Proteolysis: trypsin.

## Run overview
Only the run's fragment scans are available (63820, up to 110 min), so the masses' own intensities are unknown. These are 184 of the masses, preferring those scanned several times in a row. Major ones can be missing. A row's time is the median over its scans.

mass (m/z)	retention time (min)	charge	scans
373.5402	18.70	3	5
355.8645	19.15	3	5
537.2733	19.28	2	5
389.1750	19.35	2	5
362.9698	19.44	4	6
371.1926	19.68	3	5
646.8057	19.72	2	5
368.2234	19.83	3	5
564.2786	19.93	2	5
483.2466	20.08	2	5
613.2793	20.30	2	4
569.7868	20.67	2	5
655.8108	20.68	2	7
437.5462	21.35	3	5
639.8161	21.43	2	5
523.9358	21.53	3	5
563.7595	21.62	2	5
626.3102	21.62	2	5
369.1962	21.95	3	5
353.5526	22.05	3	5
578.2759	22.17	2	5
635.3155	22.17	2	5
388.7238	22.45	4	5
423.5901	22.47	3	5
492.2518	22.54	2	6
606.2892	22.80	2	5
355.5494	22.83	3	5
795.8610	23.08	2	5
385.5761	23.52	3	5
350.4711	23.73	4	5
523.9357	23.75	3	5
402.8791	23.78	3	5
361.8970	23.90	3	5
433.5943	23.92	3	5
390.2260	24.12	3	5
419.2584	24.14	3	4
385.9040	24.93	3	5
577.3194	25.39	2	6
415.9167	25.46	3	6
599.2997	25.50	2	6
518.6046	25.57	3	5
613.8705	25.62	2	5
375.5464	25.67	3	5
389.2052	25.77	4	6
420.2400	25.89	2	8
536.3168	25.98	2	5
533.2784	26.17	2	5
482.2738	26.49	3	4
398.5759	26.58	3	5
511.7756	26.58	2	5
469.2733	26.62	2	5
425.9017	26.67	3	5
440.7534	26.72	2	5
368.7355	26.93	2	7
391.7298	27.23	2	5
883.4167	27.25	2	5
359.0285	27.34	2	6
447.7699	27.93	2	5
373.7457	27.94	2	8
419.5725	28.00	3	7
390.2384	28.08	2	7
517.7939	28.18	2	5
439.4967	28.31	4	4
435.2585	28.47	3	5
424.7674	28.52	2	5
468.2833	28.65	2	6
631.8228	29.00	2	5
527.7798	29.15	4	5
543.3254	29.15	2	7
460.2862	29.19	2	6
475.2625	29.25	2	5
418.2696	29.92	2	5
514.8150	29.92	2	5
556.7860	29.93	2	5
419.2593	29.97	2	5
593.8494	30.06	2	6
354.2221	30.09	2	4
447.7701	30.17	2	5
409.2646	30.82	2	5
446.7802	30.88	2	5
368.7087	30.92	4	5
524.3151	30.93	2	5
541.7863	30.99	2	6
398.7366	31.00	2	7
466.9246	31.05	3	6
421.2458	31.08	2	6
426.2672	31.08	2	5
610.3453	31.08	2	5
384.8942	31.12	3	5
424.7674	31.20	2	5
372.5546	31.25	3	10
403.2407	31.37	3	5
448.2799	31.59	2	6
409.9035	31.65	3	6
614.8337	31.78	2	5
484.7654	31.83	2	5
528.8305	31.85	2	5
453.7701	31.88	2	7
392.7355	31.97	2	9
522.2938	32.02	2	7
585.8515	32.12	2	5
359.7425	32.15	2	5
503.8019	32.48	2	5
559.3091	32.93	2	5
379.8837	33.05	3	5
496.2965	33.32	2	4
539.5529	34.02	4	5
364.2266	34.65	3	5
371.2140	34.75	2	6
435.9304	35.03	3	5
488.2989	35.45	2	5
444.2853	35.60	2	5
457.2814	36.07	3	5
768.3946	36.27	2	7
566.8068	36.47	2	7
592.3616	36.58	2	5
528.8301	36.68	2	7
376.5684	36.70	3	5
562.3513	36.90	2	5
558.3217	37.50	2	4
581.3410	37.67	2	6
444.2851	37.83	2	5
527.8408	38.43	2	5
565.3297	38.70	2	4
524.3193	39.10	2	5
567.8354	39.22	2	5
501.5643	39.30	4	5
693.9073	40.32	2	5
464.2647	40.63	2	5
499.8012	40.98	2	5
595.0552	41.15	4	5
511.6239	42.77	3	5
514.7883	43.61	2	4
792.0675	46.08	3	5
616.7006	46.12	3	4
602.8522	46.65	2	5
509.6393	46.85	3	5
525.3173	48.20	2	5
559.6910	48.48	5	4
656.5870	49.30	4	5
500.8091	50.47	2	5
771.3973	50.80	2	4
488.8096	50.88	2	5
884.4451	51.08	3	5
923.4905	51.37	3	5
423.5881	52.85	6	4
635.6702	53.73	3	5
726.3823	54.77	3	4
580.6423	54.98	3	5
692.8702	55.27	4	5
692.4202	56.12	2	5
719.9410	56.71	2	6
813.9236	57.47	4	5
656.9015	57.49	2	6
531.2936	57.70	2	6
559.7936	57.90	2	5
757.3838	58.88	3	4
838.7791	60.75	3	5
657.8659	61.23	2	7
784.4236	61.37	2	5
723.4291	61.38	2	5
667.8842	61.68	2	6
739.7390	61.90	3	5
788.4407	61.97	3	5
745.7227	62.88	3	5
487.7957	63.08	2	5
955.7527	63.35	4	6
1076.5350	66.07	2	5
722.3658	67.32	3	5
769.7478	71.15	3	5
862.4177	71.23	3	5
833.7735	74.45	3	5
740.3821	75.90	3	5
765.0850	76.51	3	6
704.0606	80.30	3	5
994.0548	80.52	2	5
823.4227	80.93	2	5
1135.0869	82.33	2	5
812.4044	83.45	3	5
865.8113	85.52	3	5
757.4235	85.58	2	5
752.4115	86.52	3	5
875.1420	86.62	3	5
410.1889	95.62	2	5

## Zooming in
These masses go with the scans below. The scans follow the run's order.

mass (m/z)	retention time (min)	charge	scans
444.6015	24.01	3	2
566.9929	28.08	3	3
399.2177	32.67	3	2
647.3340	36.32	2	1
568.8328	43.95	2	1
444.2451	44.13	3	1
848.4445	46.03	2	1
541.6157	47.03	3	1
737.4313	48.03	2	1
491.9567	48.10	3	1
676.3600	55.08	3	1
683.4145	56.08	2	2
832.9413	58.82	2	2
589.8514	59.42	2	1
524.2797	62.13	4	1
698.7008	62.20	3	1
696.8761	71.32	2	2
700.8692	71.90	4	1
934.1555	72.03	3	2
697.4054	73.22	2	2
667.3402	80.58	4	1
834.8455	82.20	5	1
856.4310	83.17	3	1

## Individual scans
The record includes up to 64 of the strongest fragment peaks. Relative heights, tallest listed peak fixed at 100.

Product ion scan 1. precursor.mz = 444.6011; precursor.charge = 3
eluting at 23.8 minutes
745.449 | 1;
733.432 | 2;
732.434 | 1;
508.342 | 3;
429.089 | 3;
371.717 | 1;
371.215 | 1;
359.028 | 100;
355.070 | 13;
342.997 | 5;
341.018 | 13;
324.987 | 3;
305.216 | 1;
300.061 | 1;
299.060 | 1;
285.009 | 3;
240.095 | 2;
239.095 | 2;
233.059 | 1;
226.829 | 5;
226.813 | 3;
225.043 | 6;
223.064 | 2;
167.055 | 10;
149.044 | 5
Ranked matches: no reliable match

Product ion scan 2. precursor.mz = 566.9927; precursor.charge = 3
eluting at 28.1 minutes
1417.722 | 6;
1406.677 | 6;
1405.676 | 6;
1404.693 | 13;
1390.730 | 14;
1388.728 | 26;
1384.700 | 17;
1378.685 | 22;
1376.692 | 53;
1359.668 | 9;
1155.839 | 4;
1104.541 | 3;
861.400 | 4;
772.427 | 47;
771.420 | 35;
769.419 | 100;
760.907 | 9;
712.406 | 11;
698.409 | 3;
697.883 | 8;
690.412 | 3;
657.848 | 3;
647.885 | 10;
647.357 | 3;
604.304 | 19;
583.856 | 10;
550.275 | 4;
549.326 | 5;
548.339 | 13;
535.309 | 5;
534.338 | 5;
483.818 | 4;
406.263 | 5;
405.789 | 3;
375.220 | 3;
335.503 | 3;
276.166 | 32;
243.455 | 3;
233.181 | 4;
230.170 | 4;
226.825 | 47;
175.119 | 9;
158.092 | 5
Ranked matches:
1. (+304.21)-TK(+304.21)QEAQETR - secure
Peak annotations: 158.092 -> y1-NH3 | 175.119 -> y1 | 276.166 -> y2 | 406.263 -> b1 | 483.818 -> b3 2+ | 548.339 -> b4 2+ | 583.856 -> b5 2+ | 604.304 -> y5 | 647.357 -> y8 2+ | 647.885 -> b6 2+ | 690.412 -> int. K(+304.21)QE | 712.406 -> b7 2+ | 861.400 -> y7

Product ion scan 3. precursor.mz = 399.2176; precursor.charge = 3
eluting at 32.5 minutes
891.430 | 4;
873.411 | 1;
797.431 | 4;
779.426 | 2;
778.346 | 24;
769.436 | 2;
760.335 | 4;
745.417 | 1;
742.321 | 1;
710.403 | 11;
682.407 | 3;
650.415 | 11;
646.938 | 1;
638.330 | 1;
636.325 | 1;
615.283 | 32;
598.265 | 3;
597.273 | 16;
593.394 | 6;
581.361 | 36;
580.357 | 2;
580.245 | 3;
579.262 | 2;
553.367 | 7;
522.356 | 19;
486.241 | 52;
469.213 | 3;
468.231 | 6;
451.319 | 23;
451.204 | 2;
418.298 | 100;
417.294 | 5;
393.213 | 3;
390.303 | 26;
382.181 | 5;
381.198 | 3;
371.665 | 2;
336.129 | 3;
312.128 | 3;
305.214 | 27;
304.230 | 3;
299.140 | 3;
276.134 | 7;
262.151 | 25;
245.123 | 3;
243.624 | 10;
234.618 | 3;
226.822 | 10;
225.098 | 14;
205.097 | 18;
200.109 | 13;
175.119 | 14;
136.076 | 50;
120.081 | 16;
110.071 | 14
Ranked matches:
1. (+304.21)-LYESHSR - secure
Peak annotations: 110.071 -> immonium H | 136.076 -> immonium Y | 175.119 -> y1 | 200.109 -> y3 2+ | 225.098 -> int. SH | 234.618 -> y4-H2O 2+ | 243.624 -> y4 2+ | 245.123 -> y2-NH3 | 262.151 -> y2 | 299.140 -> y5-H2O 2+ | 305.214 -> tag ion | 312.128 -> int. SHS | 381.198 -> y3-H2O | 382.181 -> y3-NH3 | 390.303 -> a1 | 393.213 -> precursor-H2O 3+ | 418.298 -> b1 | 468.231 -> y4-H2O | 469.213 -> y4-NH3 | 486.241 -> y4 | 553.367 -> a2 | 581.361 -> b2 | 597.273 -> y5-H2O | 615.283 -> y5 | 682.407 -> a3 | 710.403 -> b3 | 760.335 -> y6-H2O | 769.436 -> a4 | 778.346 -> y6 | 779.426 -> b4-H2O | 797.431 -> b4

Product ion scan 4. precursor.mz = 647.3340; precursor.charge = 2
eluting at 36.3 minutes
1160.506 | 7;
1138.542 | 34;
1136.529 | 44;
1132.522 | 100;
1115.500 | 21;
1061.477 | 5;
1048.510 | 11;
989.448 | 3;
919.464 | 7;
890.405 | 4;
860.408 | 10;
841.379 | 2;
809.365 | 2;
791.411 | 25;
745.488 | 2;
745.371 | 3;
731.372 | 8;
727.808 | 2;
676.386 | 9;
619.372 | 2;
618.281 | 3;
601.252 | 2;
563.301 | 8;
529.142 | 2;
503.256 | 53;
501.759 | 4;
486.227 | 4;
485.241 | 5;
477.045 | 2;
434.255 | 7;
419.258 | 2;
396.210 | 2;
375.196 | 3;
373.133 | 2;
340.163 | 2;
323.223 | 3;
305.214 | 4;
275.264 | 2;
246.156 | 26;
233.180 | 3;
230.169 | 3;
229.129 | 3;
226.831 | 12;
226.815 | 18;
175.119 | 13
Ranked matches:
1. (+304.21)-EELDQEAR - secure
Peak annotations: 175.119 -> y1 | 229.129 -> y2-NH3 | 246.156 -> y2 | 305.214 -> tag ion | 373.133 -> int. DQE | 375.196 -> y3 | 434.255 -> b1 | 485.241 -> y4-H2O | 486.227 -> y4-NH3 | 503.256 -> y4 | 563.301 -> b2 | 601.252 -> y5-NH3 | 618.281 -> y5 | 676.386 -> b3 | 731.372 -> y6 | 791.411 -> b4 | 860.408 -> y7 | 919.464 -> b5 | 1048.510 -> b6

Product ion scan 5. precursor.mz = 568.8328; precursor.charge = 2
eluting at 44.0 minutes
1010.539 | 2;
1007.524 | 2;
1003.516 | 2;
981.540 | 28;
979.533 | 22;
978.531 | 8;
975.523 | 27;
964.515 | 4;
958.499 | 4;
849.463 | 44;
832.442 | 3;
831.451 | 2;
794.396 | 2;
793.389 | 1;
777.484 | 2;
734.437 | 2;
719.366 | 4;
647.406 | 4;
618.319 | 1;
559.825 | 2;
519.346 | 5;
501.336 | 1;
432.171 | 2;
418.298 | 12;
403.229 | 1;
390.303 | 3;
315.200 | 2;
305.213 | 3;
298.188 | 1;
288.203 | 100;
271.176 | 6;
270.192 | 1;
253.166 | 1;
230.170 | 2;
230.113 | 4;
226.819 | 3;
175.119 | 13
Ranked matches:
1. (+304.21)-LTQSDIR - secure
Peak annotations: 175.119 -> y1 | 230.113 -> int. TQ | 270.192 -> y2-H2O | 271.176 -> y2-NH3 | 288.203 -> y2 | 305.213 -> tag ion | 390.303 -> a1 | 403.229 -> y3 | 418.298 -> b1 | 432.171 -> int. TQSD | 501.336 -> b2-H2O | 519.346 -> b2 | 559.825 -> precursor-H2O 2+ | 618.319 -> y5 | 647.406 -> b3 | 719.366 -> y6 | 734.437 -> b4 | 831.451 -> b5-H2O | 832.442 -> b5-NH3 | 849.463 -> b5

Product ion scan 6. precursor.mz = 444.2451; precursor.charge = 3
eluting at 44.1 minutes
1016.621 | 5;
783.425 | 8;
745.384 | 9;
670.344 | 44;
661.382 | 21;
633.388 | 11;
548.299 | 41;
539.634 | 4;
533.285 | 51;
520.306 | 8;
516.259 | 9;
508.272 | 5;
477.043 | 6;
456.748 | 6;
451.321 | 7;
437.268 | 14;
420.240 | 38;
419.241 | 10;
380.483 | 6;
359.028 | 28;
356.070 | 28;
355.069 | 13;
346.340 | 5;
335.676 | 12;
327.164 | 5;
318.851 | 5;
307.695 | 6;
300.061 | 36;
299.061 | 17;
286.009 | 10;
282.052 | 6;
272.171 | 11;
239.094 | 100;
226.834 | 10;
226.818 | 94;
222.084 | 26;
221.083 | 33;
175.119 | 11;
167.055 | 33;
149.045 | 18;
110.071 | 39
Ranked matches:
1. (+304.21)-DQIHNMIR - secure
Peak annotations: 110.071 -> immonium H | 175.119 -> y1 | 327.164 -> y5-NH3 2+ | 335.676 -> y5 2+ | 419.241 -> y3 | 420.240 -> b1 | 456.748 -> b5 2+ | 516.259 -> y4-NH3 | 520.306 -> a2 | 533.285 -> y4 | 548.299 -> b2 | 633.388 -> a3 | 661.382 -> b3 | 670.344 -> y5 | 783.425 -> y6

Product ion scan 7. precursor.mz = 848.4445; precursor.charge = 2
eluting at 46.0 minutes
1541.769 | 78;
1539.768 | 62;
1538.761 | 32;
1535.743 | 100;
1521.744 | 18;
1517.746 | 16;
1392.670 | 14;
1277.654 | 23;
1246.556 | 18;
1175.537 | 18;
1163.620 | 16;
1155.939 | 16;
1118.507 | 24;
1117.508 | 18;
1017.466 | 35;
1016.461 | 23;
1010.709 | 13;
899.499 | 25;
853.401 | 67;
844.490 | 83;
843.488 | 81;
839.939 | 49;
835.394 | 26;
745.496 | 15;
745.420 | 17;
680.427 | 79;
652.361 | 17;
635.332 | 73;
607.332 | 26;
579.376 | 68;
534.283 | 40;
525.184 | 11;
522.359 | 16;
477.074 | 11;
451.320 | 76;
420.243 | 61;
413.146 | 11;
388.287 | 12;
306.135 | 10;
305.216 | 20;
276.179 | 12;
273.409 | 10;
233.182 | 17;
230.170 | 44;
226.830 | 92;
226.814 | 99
Ranked matches:
1. (+304.21)-DNTW(+31.99)YTGAK(+304.21) - probable
Peak annotations: 305.216 -> tag ion | 420.243 -> b1 | 451.320 -> y1 | 522.359 -> y2 | 534.283 -> b2 | 579.376 -> y3 | 607.332 -> a3 | 635.332 -> b3 | 680.427 -> y4 | 835.394 -> b4-H2O | 839.939 -> precursor-NH3 2+ | 843.488 -> y5 | 844.490 -> y5 iso1 | 853.401 -> b4 | 1016.461 -> b5 | 1117.508 -> b6 | 1118.507 -> b6 iso1

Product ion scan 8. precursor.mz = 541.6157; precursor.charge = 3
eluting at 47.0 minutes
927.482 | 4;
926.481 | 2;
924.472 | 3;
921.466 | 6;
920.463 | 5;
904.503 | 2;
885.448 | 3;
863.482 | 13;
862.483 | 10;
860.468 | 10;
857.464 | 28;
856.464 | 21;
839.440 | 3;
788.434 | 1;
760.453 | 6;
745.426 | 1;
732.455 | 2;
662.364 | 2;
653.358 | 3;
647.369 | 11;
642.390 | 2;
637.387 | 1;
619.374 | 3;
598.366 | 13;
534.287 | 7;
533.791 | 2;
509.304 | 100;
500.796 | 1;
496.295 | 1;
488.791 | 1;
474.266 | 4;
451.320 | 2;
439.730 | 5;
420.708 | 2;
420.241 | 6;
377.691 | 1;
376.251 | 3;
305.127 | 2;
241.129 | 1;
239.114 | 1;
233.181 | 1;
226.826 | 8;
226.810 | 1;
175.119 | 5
Ranked matches: no peptide assigned

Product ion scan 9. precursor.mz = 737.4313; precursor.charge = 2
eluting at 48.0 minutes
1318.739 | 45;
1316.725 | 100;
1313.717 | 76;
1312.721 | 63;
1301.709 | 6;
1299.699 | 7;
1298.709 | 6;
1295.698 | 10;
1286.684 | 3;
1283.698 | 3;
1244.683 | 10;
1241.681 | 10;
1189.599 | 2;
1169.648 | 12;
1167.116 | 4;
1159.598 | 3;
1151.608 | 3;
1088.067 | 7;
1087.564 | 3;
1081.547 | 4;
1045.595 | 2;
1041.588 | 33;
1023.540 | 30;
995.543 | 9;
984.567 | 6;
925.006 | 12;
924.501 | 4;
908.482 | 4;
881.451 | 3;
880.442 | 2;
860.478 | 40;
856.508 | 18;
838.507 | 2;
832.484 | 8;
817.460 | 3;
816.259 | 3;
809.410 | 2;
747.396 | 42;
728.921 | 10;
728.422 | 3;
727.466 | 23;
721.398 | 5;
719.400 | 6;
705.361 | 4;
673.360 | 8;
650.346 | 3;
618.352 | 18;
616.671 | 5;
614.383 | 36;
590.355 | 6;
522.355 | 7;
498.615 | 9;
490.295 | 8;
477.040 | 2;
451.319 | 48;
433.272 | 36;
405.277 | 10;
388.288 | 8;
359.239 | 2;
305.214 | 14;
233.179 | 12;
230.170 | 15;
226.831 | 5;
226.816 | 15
Ranked matches:
1. (+304.21)-QGQELYK(+304.21) - secure
Peak annotations: 305.214 -> tag ion | 405.277 -> a1 | 433.272 -> b1 | 451.319 -> y1 | 490.295 -> b2 | 590.355 -> a3 | 614.383 -> y2 | 618.352 -> b3 | 719.400 -> a4 | 727.466 -> y3 | 728.422 -> precursor-H2O 2+ | 728.921 -> precursor-NH3 2+ | 747.396 -> b4 | 832.484 -> a5 | 856.508 -> y4 | 860.478 -> b5 | 984.567 -> y5 | 995.543 -> a6 | 1023.540 -> b6 | 1041.588 -> y6

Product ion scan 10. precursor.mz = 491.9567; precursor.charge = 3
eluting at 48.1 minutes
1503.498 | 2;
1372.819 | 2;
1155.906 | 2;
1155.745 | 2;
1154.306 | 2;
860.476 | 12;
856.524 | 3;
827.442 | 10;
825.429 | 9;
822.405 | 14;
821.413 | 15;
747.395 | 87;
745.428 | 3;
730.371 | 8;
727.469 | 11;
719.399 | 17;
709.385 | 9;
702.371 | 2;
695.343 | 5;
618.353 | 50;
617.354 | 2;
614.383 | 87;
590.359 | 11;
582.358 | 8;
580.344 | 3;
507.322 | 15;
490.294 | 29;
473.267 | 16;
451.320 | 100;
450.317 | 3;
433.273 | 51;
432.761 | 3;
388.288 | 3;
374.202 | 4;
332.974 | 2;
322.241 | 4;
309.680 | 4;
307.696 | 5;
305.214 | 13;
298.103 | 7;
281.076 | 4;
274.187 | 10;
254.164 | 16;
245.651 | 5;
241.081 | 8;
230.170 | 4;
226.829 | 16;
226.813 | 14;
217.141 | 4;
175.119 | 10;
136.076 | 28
Same neutral mass as scan 9, at another charge and at about the same time. The peaks in common include that scan's b1, b2, b3, b4, b5, y1, y2 and y3.
Ranked matches:
1. (+304.21)-QGQELYK(+304.21) - secure
Peak annotations: 136.076 -> immonium Y | 305.214 -> tag ion | 307.696 -> y2 2+ | 433.273 -> b1 | 451.320 -> y1 | 473.267 -> b2-NH3 | 490.294 -> b2 | 590.359 -> a3 | 614.383 -> y2 | 618.353 -> b3 | 719.399 -> a4 | 727.469 -> y3 | 730.371 -> b4-NH3 | 747.395 -> b4 | 860.476 -> b5

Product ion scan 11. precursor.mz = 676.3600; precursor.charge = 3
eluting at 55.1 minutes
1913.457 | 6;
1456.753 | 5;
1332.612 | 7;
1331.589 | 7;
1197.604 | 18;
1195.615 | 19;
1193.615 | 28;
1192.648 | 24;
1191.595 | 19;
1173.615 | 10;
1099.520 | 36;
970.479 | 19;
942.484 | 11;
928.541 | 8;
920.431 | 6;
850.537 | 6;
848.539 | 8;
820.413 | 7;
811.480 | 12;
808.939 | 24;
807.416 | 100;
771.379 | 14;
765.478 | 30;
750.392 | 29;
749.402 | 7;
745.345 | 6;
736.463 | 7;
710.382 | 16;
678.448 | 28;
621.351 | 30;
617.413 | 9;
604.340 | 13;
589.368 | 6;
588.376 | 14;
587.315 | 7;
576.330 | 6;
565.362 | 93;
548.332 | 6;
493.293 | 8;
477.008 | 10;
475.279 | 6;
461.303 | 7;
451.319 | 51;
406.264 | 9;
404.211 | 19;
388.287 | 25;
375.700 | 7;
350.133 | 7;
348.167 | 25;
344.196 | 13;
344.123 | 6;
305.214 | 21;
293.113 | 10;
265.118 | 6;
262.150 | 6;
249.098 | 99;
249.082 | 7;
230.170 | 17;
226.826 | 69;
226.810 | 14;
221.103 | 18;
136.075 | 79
Ranked matches:
1. (+304.21)-TSQEGYEYSLNK(+304.21) - secure
Peak annotations: 136.075 -> immonium Y | 265.118 -> int. YE-CO | 293.113 -> int. YE | 305.214 -> tag ion | 350.133 -> int. EGY | 406.264 -> b1 | 451.319 -> y1 | 475.279 -> b2-H2O | 493.293 -> b2 | 548.332 -> y2-NH3 | 565.362 -> y2 | 621.351 -> b3 | 678.448 -> y3 | 750.392 -> b4 | 765.478 -> y4 | 807.416 -> b5 | 928.541 -> y5 | 942.484 -> a6 | 970.479 -> b6 | 1099.520 -> b7

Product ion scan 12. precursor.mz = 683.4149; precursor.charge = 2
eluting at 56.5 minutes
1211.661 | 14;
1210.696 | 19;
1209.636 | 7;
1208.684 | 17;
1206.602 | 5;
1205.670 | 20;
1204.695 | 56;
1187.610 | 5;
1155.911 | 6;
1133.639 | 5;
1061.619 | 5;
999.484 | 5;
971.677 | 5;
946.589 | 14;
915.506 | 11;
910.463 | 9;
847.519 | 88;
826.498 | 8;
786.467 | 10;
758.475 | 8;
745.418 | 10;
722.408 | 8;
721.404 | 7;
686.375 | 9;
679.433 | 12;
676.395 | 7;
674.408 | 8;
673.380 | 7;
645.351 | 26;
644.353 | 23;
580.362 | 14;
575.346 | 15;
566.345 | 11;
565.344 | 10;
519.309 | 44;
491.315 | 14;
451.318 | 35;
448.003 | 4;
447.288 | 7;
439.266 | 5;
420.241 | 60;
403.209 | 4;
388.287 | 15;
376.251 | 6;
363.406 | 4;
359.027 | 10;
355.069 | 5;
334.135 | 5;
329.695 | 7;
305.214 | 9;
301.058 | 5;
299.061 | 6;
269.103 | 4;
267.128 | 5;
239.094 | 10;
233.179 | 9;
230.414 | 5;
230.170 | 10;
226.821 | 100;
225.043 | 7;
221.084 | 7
Ranked matches:
1. (+304.21)-DVPGIEK(+304.21) - uncertain
Peak annotations: 305.214 -> tag ion | 420.241 -> b1 | 451.318 -> y1 | 491.315 -> a2 | 519.309 -> b2 | 580.362 -> y2 | 673.380 -> b4 | 674.408 -> precursor-H2O 2+ | 758.475 -> a5 | 786.467 -> b5 | 847.519 -> y5 | 915.506 -> b6 | 946.589 -> y6

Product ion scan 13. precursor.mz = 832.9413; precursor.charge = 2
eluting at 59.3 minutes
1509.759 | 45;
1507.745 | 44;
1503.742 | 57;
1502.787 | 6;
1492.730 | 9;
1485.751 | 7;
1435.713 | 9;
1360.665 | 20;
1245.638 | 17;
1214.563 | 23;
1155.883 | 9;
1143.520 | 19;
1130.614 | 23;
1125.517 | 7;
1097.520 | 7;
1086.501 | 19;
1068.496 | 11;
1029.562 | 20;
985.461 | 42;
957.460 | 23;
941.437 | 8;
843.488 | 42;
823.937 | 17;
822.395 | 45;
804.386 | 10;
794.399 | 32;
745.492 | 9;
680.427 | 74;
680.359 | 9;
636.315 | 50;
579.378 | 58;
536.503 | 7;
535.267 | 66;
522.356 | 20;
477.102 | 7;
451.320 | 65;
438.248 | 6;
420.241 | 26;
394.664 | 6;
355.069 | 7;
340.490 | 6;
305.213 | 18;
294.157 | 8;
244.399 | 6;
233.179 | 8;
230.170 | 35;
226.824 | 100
Compared with scan 7, this peptide measures about 31.01 Da lighter. The peaks in common include scan 7's b1, y1, y2, y3, y4 and y5. Shifted by that mass: that scan's b4 to 822.395, b5 to 985.461, b6 to 1086.501.
Ranked matches:
1. (+304.21)-DN(+0.98)TWYTGAK(+304.21) - secure
Peak annotations: 305.213 -> tag ion | 420.241 -> b1 | 451.320 -> y1 | 522.356 -> y2 | 535.267 -> b2 | 579.378 -> y3 | 636.315 -> b3 | 680.427 -> y4 | 794.399 -> a4 | 804.386 -> b4-H2O | 822.395 -> b4 | 823.937 -> precursor-H2O 2+ | 843.488 -> y5 | 957.460 -> a5 | 985.461 -> b5 | 1029.562 -> y6 | 1068.496 -> b6-H2O | 1086.501 -> b6 | 1125.517 -> b7-H2O | 1130.614 -> y7 | 1143.520 -> b7 | 1214.563 -> b8 | 1245.638 -> y8

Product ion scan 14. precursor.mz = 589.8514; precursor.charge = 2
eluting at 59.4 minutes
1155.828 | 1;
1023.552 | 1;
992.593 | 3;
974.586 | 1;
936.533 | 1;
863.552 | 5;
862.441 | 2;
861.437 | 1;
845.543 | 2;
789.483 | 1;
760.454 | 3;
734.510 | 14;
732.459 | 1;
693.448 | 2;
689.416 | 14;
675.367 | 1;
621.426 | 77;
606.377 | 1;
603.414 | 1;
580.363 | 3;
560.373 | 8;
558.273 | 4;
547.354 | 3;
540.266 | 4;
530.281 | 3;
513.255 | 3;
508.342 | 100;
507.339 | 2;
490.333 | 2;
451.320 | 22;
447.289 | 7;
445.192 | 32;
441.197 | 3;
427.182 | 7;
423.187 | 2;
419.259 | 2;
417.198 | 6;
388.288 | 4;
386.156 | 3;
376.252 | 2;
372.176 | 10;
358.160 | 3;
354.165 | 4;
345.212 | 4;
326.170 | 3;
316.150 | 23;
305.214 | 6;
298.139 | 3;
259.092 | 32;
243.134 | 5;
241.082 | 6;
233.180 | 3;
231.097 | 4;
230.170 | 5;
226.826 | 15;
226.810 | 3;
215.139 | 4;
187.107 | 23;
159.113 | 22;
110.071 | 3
Ranked matches:
1. SVEEILGK(+304.21) - secure
Peak annotations: 159.113 -> a2 | 187.107 -> b2 | 215.139 -> int. EI-CO | 231.097 -> int. EE-CO | 241.082 -> int. EE-H2O | 243.134 -> int. EI | 259.092 -> int. EE | 298.139 -> b3-H2O | 305.214 -> tag ion | 316.150 -> b3 | 354.165 -> int. EEI-H2O | 358.160 -> int. VEE | 372.176 -> int. EEI | 417.198 -> a4 | 427.182 -> b4-H2O | 445.192 -> b4 | 451.320 -> y1 | 490.333 -> y2-H2O | 508.342 -> y2 | 530.281 -> a5 | 540.266 -> b5-H2O | 558.273 -> b5 | 603.414 -> y3-H2O | 621.426 -> y3 | 734.510 -> y4 | 845.543 -> y5-H2O | 863.552 -> y5 | 974.586 -> y6-H2O | 992.593 -> y6

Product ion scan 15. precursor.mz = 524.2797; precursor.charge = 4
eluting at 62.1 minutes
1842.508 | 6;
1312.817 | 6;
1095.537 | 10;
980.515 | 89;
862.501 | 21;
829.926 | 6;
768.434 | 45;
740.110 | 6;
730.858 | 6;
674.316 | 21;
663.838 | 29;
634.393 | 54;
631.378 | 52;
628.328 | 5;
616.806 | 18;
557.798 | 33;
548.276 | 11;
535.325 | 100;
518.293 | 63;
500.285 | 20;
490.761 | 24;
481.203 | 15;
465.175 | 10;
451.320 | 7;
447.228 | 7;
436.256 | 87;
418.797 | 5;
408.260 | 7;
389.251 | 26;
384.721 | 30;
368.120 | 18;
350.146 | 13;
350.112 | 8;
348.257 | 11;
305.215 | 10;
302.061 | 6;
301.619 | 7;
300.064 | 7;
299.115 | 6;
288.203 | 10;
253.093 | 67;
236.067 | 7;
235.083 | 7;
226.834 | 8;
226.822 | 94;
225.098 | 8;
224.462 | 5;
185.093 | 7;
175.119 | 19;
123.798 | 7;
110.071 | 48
Ranked matches:
1. (+304.21)-MVVLDHDPDHIETLR - secure
Peak annotations: 110.071 -> immonium H | 175.119 -> y1 | 225.098 -> int. DH-CO | 253.093 -> int. DH | 288.203 -> y2 | 305.215 -> tag ion | 350.146 -> int. HDP | 368.120 -> int. DHD | 384.721 -> y6 2+ | 389.251 -> y3 | 408.260 -> a1 | 436.256 -> b1 | 465.175 -> int. DHDP | 481.203 -> int. LDHD | 490.761 -> y8 2+ | 500.285 -> b6 2+ | 518.293 -> y4 | 535.325 -> b2 | 548.276 -> y9 2+ | 557.798 -> b7 2+ | 616.806 -> y10 2+ | 631.378 -> y5 | 634.393 -> b3 | 663.838 -> b9 2+ | 674.316 -> y11 2+ | 730.858 -> y12 2+ | 768.434 -> y6 | 829.926 -> y14 2+ | 862.501 -> b5 | 980.515 -> y8 | 1095.537 -> y9

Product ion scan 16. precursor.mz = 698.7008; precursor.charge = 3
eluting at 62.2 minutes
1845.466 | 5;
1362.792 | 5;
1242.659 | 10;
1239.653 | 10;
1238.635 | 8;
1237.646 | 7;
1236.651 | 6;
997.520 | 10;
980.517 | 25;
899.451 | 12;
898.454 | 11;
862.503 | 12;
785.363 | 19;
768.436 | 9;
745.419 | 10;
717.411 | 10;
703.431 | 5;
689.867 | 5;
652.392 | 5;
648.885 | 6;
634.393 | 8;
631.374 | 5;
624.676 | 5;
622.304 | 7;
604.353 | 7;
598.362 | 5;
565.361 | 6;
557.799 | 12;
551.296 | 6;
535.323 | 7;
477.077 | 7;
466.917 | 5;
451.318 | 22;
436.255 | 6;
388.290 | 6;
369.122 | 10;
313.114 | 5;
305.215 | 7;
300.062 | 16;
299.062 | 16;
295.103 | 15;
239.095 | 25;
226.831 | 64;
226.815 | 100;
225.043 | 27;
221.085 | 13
Same neutral mass as scan 15, at another charge and at about the same time. The peaks in common include that scan's b1, b2, b3, b5, b7 2+, y5, y6 and y8.
Ranked matches:
1. (+304.21)-MVVLDHDPDHIETLR - probable
Peak annotations: 305.215 -> tag ion | 436.255 -> b1 | 535.323 -> b2 | 557.799 -> b7 2+ | 631.374 -> y5 | 634.393 -> b3 | 768.436 -> y6 | 862.503 -> b5 | 980.517 -> y8

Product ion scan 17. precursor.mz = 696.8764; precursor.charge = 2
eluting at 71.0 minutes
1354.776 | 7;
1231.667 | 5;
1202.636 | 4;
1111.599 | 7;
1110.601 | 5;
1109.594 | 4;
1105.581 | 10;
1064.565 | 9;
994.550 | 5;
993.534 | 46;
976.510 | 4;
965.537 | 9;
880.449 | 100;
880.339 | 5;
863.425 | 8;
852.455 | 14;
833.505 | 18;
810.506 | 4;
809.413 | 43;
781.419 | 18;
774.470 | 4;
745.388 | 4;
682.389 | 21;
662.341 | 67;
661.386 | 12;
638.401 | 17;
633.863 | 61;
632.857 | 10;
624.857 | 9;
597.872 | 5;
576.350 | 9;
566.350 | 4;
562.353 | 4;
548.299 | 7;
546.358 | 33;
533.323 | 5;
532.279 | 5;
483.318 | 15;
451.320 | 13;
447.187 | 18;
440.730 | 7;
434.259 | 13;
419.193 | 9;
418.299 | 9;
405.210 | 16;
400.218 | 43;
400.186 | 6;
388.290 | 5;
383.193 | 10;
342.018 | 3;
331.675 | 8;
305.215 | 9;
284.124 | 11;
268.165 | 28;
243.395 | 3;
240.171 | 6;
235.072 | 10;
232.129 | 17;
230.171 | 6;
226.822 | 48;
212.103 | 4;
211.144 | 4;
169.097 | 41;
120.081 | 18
Ranked matches:
1. (+304.21)-ENNFALPAVN - secure
Peak annotations: 120.081 -> immonium F | 232.129 -> y2 | 268.165 -> int. PAV | 305.215 -> tag ion | 383.193 -> y4-NH3 | 400.218 -> y4 | 434.259 -> b1 | 548.299 -> b2 | 662.341 -> b3 | 781.419 -> a4 | 809.413 -> b4 | 852.455 -> a5 | 863.425 -> b5-NH3 | 880.449 -> b5 | 965.537 -> a6 | 976.510 -> b6-NH3 | 993.534 -> b6

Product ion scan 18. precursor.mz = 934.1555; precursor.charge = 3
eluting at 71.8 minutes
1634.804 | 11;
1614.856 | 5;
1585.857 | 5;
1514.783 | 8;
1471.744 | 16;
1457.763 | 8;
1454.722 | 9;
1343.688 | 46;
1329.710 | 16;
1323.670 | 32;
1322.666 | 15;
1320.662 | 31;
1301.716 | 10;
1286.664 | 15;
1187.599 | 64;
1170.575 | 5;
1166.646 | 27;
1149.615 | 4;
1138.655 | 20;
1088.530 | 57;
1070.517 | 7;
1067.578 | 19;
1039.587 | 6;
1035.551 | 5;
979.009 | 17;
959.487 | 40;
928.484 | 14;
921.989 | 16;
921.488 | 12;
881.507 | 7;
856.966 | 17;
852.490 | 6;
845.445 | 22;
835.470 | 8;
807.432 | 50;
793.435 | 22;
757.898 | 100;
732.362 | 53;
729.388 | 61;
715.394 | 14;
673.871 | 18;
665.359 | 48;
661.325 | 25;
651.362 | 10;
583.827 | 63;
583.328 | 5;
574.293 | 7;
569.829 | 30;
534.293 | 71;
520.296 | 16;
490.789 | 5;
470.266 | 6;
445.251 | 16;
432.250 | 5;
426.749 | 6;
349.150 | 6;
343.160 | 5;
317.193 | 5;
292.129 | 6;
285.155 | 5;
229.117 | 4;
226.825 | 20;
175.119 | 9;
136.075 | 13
Ranked matches:
1. (+304.21)-RYVESQVYQGVVENLASEQAAR - secure
Peak annotations: 136.075 -> immonium Y | 175.119 -> y1 | 229.117 -> int. VE | 285.155 -> int. QGV | 292.129 -> int. YQ | 317.193 -> y3 | 343.160 -> int. VEN | 349.150 -> int. YQG | 426.749 -> b4 2+ | 445.251 -> y4 | 470.266 -> b5 2+ | 534.293 -> b6 2+ | 574.293 -> y5 | 583.827 -> b7 2+ | 661.325 -> y6 | 665.359 -> b8 2+ | 729.388 -> b9 2+ | 732.362 -> y7 | 757.898 -> b10 2+ | 807.432 -> b11 2+ | 845.445 -> y8 | 852.490 -> b4 | 856.966 -> b12 2+ | 921.488 -> b13 2+ | 921.989 -> b13 2+ iso1 | 928.484 -> precursor-NH3 3+ | 959.487 -> y9 | 1039.587 -> a6 | 1067.578 -> b6 | 1070.517 -> y10-H2O | 1088.530 -> y10 | 1138.655 -> a7 | 1149.615 -> b7-NH3 | 1166.646 -> b7 | 1170.575 -> y21 2+ | 1187.599 -> y11 | 1286.664 -> y12 | 1301.716 -> a8 | 1329.710 -> b8 | 1343.688 -> y13 | 1454.722 -> y14-NH3 | 1457.763 -> b9 | 1471.744 -> y14 | 1514.783 -> b10 | 1634.804 -> y15

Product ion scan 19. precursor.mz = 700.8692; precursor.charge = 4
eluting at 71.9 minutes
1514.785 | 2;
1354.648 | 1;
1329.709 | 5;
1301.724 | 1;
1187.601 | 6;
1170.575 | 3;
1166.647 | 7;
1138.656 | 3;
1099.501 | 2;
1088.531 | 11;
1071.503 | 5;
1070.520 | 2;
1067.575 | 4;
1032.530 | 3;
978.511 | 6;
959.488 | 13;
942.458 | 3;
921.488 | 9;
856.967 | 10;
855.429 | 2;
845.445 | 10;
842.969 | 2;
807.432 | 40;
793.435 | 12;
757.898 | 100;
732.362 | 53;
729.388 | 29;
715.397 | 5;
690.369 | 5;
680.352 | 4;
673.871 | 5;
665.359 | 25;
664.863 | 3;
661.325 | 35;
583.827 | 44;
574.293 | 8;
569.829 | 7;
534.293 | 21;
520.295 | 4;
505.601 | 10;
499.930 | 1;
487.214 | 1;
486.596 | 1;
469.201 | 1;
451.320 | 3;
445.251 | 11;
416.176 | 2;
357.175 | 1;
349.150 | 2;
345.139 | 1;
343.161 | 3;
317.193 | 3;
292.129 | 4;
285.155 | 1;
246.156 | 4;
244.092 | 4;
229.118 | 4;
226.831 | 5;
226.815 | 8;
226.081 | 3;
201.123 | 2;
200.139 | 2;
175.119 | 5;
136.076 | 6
The same neutral mass as scan 18, at another charge and at about the same time. Recurring here: scan 18's y5, y6, y7, y8, y9, y10, y11 and y21 2+.
Ranked matches:
1. (+304.21)-RYVESQVYQGVVENLASEQAAR - secure
Peak annotations: 136.076 -> immonium Y | 175.119 -> y1 | 201.123 -> int. VE-CO | 226.081 -> int. EN-H2O | 229.118 -> int. VE | 244.092 -> int. EN | 246.156 -> y2 | 285.155 -> int. QGV | 292.129 -> int. YQ | 317.193 -> y3 | 343.161 -> int. VEN | 345.139 -> int. ESQ | 349.150 -> int. YQG | 357.175 -> int. ENL | 416.176 -> int. ASEQ | 445.251 -> y4 | 534.293 -> b6 2+ | 574.293 -> y5 | 583.827 -> b7 2+ | 661.325 -> y6 | 665.359 -> b8 2+ | 729.388 -> b9 2+ | 732.362 -> y7 | 757.898 -> b10 2+ | 807.432 -> b11 2+ | 845.445 -> y8 | 856.967 -> b12 2+ | 921.488 -> b13 2+ | 942.458 -> y9-NH3 | 959.488 -> y9 | 978.511 -> b14 2+ | 1067.575 -> b6 | 1070.520 -> y10-H2O | 1071.503 -> y10-NH3 | 1088.531 -> y10 | 1138.656 -> a7 | 1166.647 -> b7 | 1170.575 -> y21 2+ | 1187.601 -> y11 | 1329.709 -> b8 | 1514.785 -> b10

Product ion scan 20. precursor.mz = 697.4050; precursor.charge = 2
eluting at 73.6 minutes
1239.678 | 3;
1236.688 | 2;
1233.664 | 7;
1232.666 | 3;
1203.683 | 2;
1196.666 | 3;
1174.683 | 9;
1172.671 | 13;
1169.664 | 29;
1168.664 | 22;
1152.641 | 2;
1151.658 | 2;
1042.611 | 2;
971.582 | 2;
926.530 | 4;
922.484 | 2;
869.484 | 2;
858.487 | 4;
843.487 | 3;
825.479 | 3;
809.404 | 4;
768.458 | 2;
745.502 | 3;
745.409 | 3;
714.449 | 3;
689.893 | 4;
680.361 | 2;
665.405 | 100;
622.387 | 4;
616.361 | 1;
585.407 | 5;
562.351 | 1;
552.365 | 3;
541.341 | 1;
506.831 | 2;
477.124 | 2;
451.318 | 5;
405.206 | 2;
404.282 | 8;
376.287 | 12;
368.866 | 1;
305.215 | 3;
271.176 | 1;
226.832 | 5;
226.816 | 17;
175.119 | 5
Ranked matches:
1. (+304.21)-VM(+15.99)EEILALR - secure
Peak annotations: 175.119 -> y1 | 271.176 -> y2-NH3 | 305.215 -> tag ion | 376.287 -> a1 | 404.282 -> b1 | 585.407 -> y5 | 616.361 -> b3-CH4SO | 665.405 -> precursor-CH4SO 2+ | 680.361 -> b3 | 714.449 -> y6 | 809.404 -> b4 | 825.479 -> y7-H2O | 843.487 -> y7 | 858.487 -> b5-CH4SO | 922.484 -> b5 | 926.530 -> y8-CH4SO | 1042.611 -> b7-CH4SO

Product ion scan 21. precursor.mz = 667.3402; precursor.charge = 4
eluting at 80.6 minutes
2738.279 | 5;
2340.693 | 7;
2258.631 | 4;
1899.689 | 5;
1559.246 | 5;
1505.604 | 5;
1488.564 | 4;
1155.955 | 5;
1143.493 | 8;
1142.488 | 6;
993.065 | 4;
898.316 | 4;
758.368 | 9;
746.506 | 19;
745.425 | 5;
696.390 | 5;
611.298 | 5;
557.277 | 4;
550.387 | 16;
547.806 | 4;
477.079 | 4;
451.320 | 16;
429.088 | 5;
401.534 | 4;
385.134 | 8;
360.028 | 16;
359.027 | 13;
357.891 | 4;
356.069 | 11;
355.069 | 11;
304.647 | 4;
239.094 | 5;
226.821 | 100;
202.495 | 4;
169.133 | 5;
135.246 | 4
Ranked matches: unassigned

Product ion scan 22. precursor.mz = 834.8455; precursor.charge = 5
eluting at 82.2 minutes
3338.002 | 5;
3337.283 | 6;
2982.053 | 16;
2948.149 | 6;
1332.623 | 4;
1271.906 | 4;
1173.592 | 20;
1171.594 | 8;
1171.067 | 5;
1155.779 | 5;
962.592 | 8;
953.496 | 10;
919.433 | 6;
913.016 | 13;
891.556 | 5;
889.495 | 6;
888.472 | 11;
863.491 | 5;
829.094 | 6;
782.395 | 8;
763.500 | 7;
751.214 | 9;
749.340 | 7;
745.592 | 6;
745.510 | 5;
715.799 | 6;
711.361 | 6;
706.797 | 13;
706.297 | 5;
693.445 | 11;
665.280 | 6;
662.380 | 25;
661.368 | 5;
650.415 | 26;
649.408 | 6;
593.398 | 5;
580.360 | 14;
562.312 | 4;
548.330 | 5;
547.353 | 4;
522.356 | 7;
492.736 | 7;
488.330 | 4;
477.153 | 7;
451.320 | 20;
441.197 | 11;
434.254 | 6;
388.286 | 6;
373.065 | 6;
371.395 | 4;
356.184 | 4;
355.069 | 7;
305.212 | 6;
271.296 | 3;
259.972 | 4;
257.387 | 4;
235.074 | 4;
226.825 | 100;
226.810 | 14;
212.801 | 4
Ranked matches:
1. (+304.21)-EYNAINDK(+304.21)FSDPDLDPDEMNK(+304.21)LIEK(+304.21) - probable
Peak annotations: 305.212 -> tag ion | 434.254 -> b1 | 451.320 -> y1 | 580.360 -> y2 | 693.445 -> y3 | 711.361 -> b3 | 782.395 -> b4 | 913.016 -> y10 2+ | 953.496 -> b11 2+ | 1173.592 -> b15 2+

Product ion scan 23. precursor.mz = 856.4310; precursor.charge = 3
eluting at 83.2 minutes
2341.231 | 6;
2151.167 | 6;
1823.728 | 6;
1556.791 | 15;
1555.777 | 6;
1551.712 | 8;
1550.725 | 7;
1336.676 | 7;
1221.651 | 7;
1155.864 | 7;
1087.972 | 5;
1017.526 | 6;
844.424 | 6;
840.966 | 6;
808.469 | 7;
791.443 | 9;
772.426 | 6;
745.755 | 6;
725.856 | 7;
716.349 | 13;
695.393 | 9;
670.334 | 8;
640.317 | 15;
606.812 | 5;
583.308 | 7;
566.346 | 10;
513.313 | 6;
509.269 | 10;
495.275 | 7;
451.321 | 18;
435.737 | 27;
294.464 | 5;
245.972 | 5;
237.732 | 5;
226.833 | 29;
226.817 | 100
Ranked matches:
1. (+304.21)-HAIEDFFDTSYELEDK(+304.21) - secure
Peak annotations: 435.737 -> b5 2+ | 451.321 -> y1 | 509.269 -> b6 2+ | 513.313 -> b2 | 566.346 -> y2 | 640.317 -> b8 2+ | 695.393 -> y3 | 791.443 -> y4-NH3 | 808.469 -> y4 | 1017.526 -> b6 | 1550.725 -> y10

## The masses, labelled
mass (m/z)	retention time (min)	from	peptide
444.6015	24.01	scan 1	unassigned
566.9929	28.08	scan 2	(+304.21)-TK(+304.21)QEAQETR
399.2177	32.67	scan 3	(+304.21)-LYESHSR
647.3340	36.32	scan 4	(+304.21)-EELDQEAR
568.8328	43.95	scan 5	(+304.21)-LTQSDIR
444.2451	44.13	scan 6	(+304.21)-DQIHNMIR
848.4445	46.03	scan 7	(+304.21)-DNTW(+31.99)YTGAK(+304.21)
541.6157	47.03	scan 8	unassigned
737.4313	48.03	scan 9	(+304.21)-QGQELYK(+304.21)
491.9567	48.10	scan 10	(+304.21)-QGQELYK(+304.21)
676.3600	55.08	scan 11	(+304.21)-TSQEGYEYSLNK(+304.21)
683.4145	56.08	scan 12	(+304.21)-DVPGIEK(+304.21) (only a guess)
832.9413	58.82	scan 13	(+304.21)-DN(+0.98)TWYTGAK(+304.21)
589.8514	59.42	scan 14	SVEEILGK(+304.21)
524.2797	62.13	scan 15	(+304.21)-MVVLDHDPDHIETLR
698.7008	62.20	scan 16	(+304.21)-MVVLDHDPDHIETLR
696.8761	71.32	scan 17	(+304.21)-ENNFALPAVN
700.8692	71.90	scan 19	(+304.21)-RYVESQVYQGVVENLASEQAAR
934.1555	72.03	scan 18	(+304.21)-RYVESQVYQGVVENLASEQAAR
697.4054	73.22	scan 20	(+304.21)-VM(+15.99)EEILALR
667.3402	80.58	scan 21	unassigned
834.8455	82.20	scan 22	(+304.21)-EYNAINDK(+304.21)FSDPDLDPDEMNK(+304.21)LIEK(+304.21)
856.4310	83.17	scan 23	(+304.21)-HAIEDFFDTSYELEDK(+304.21)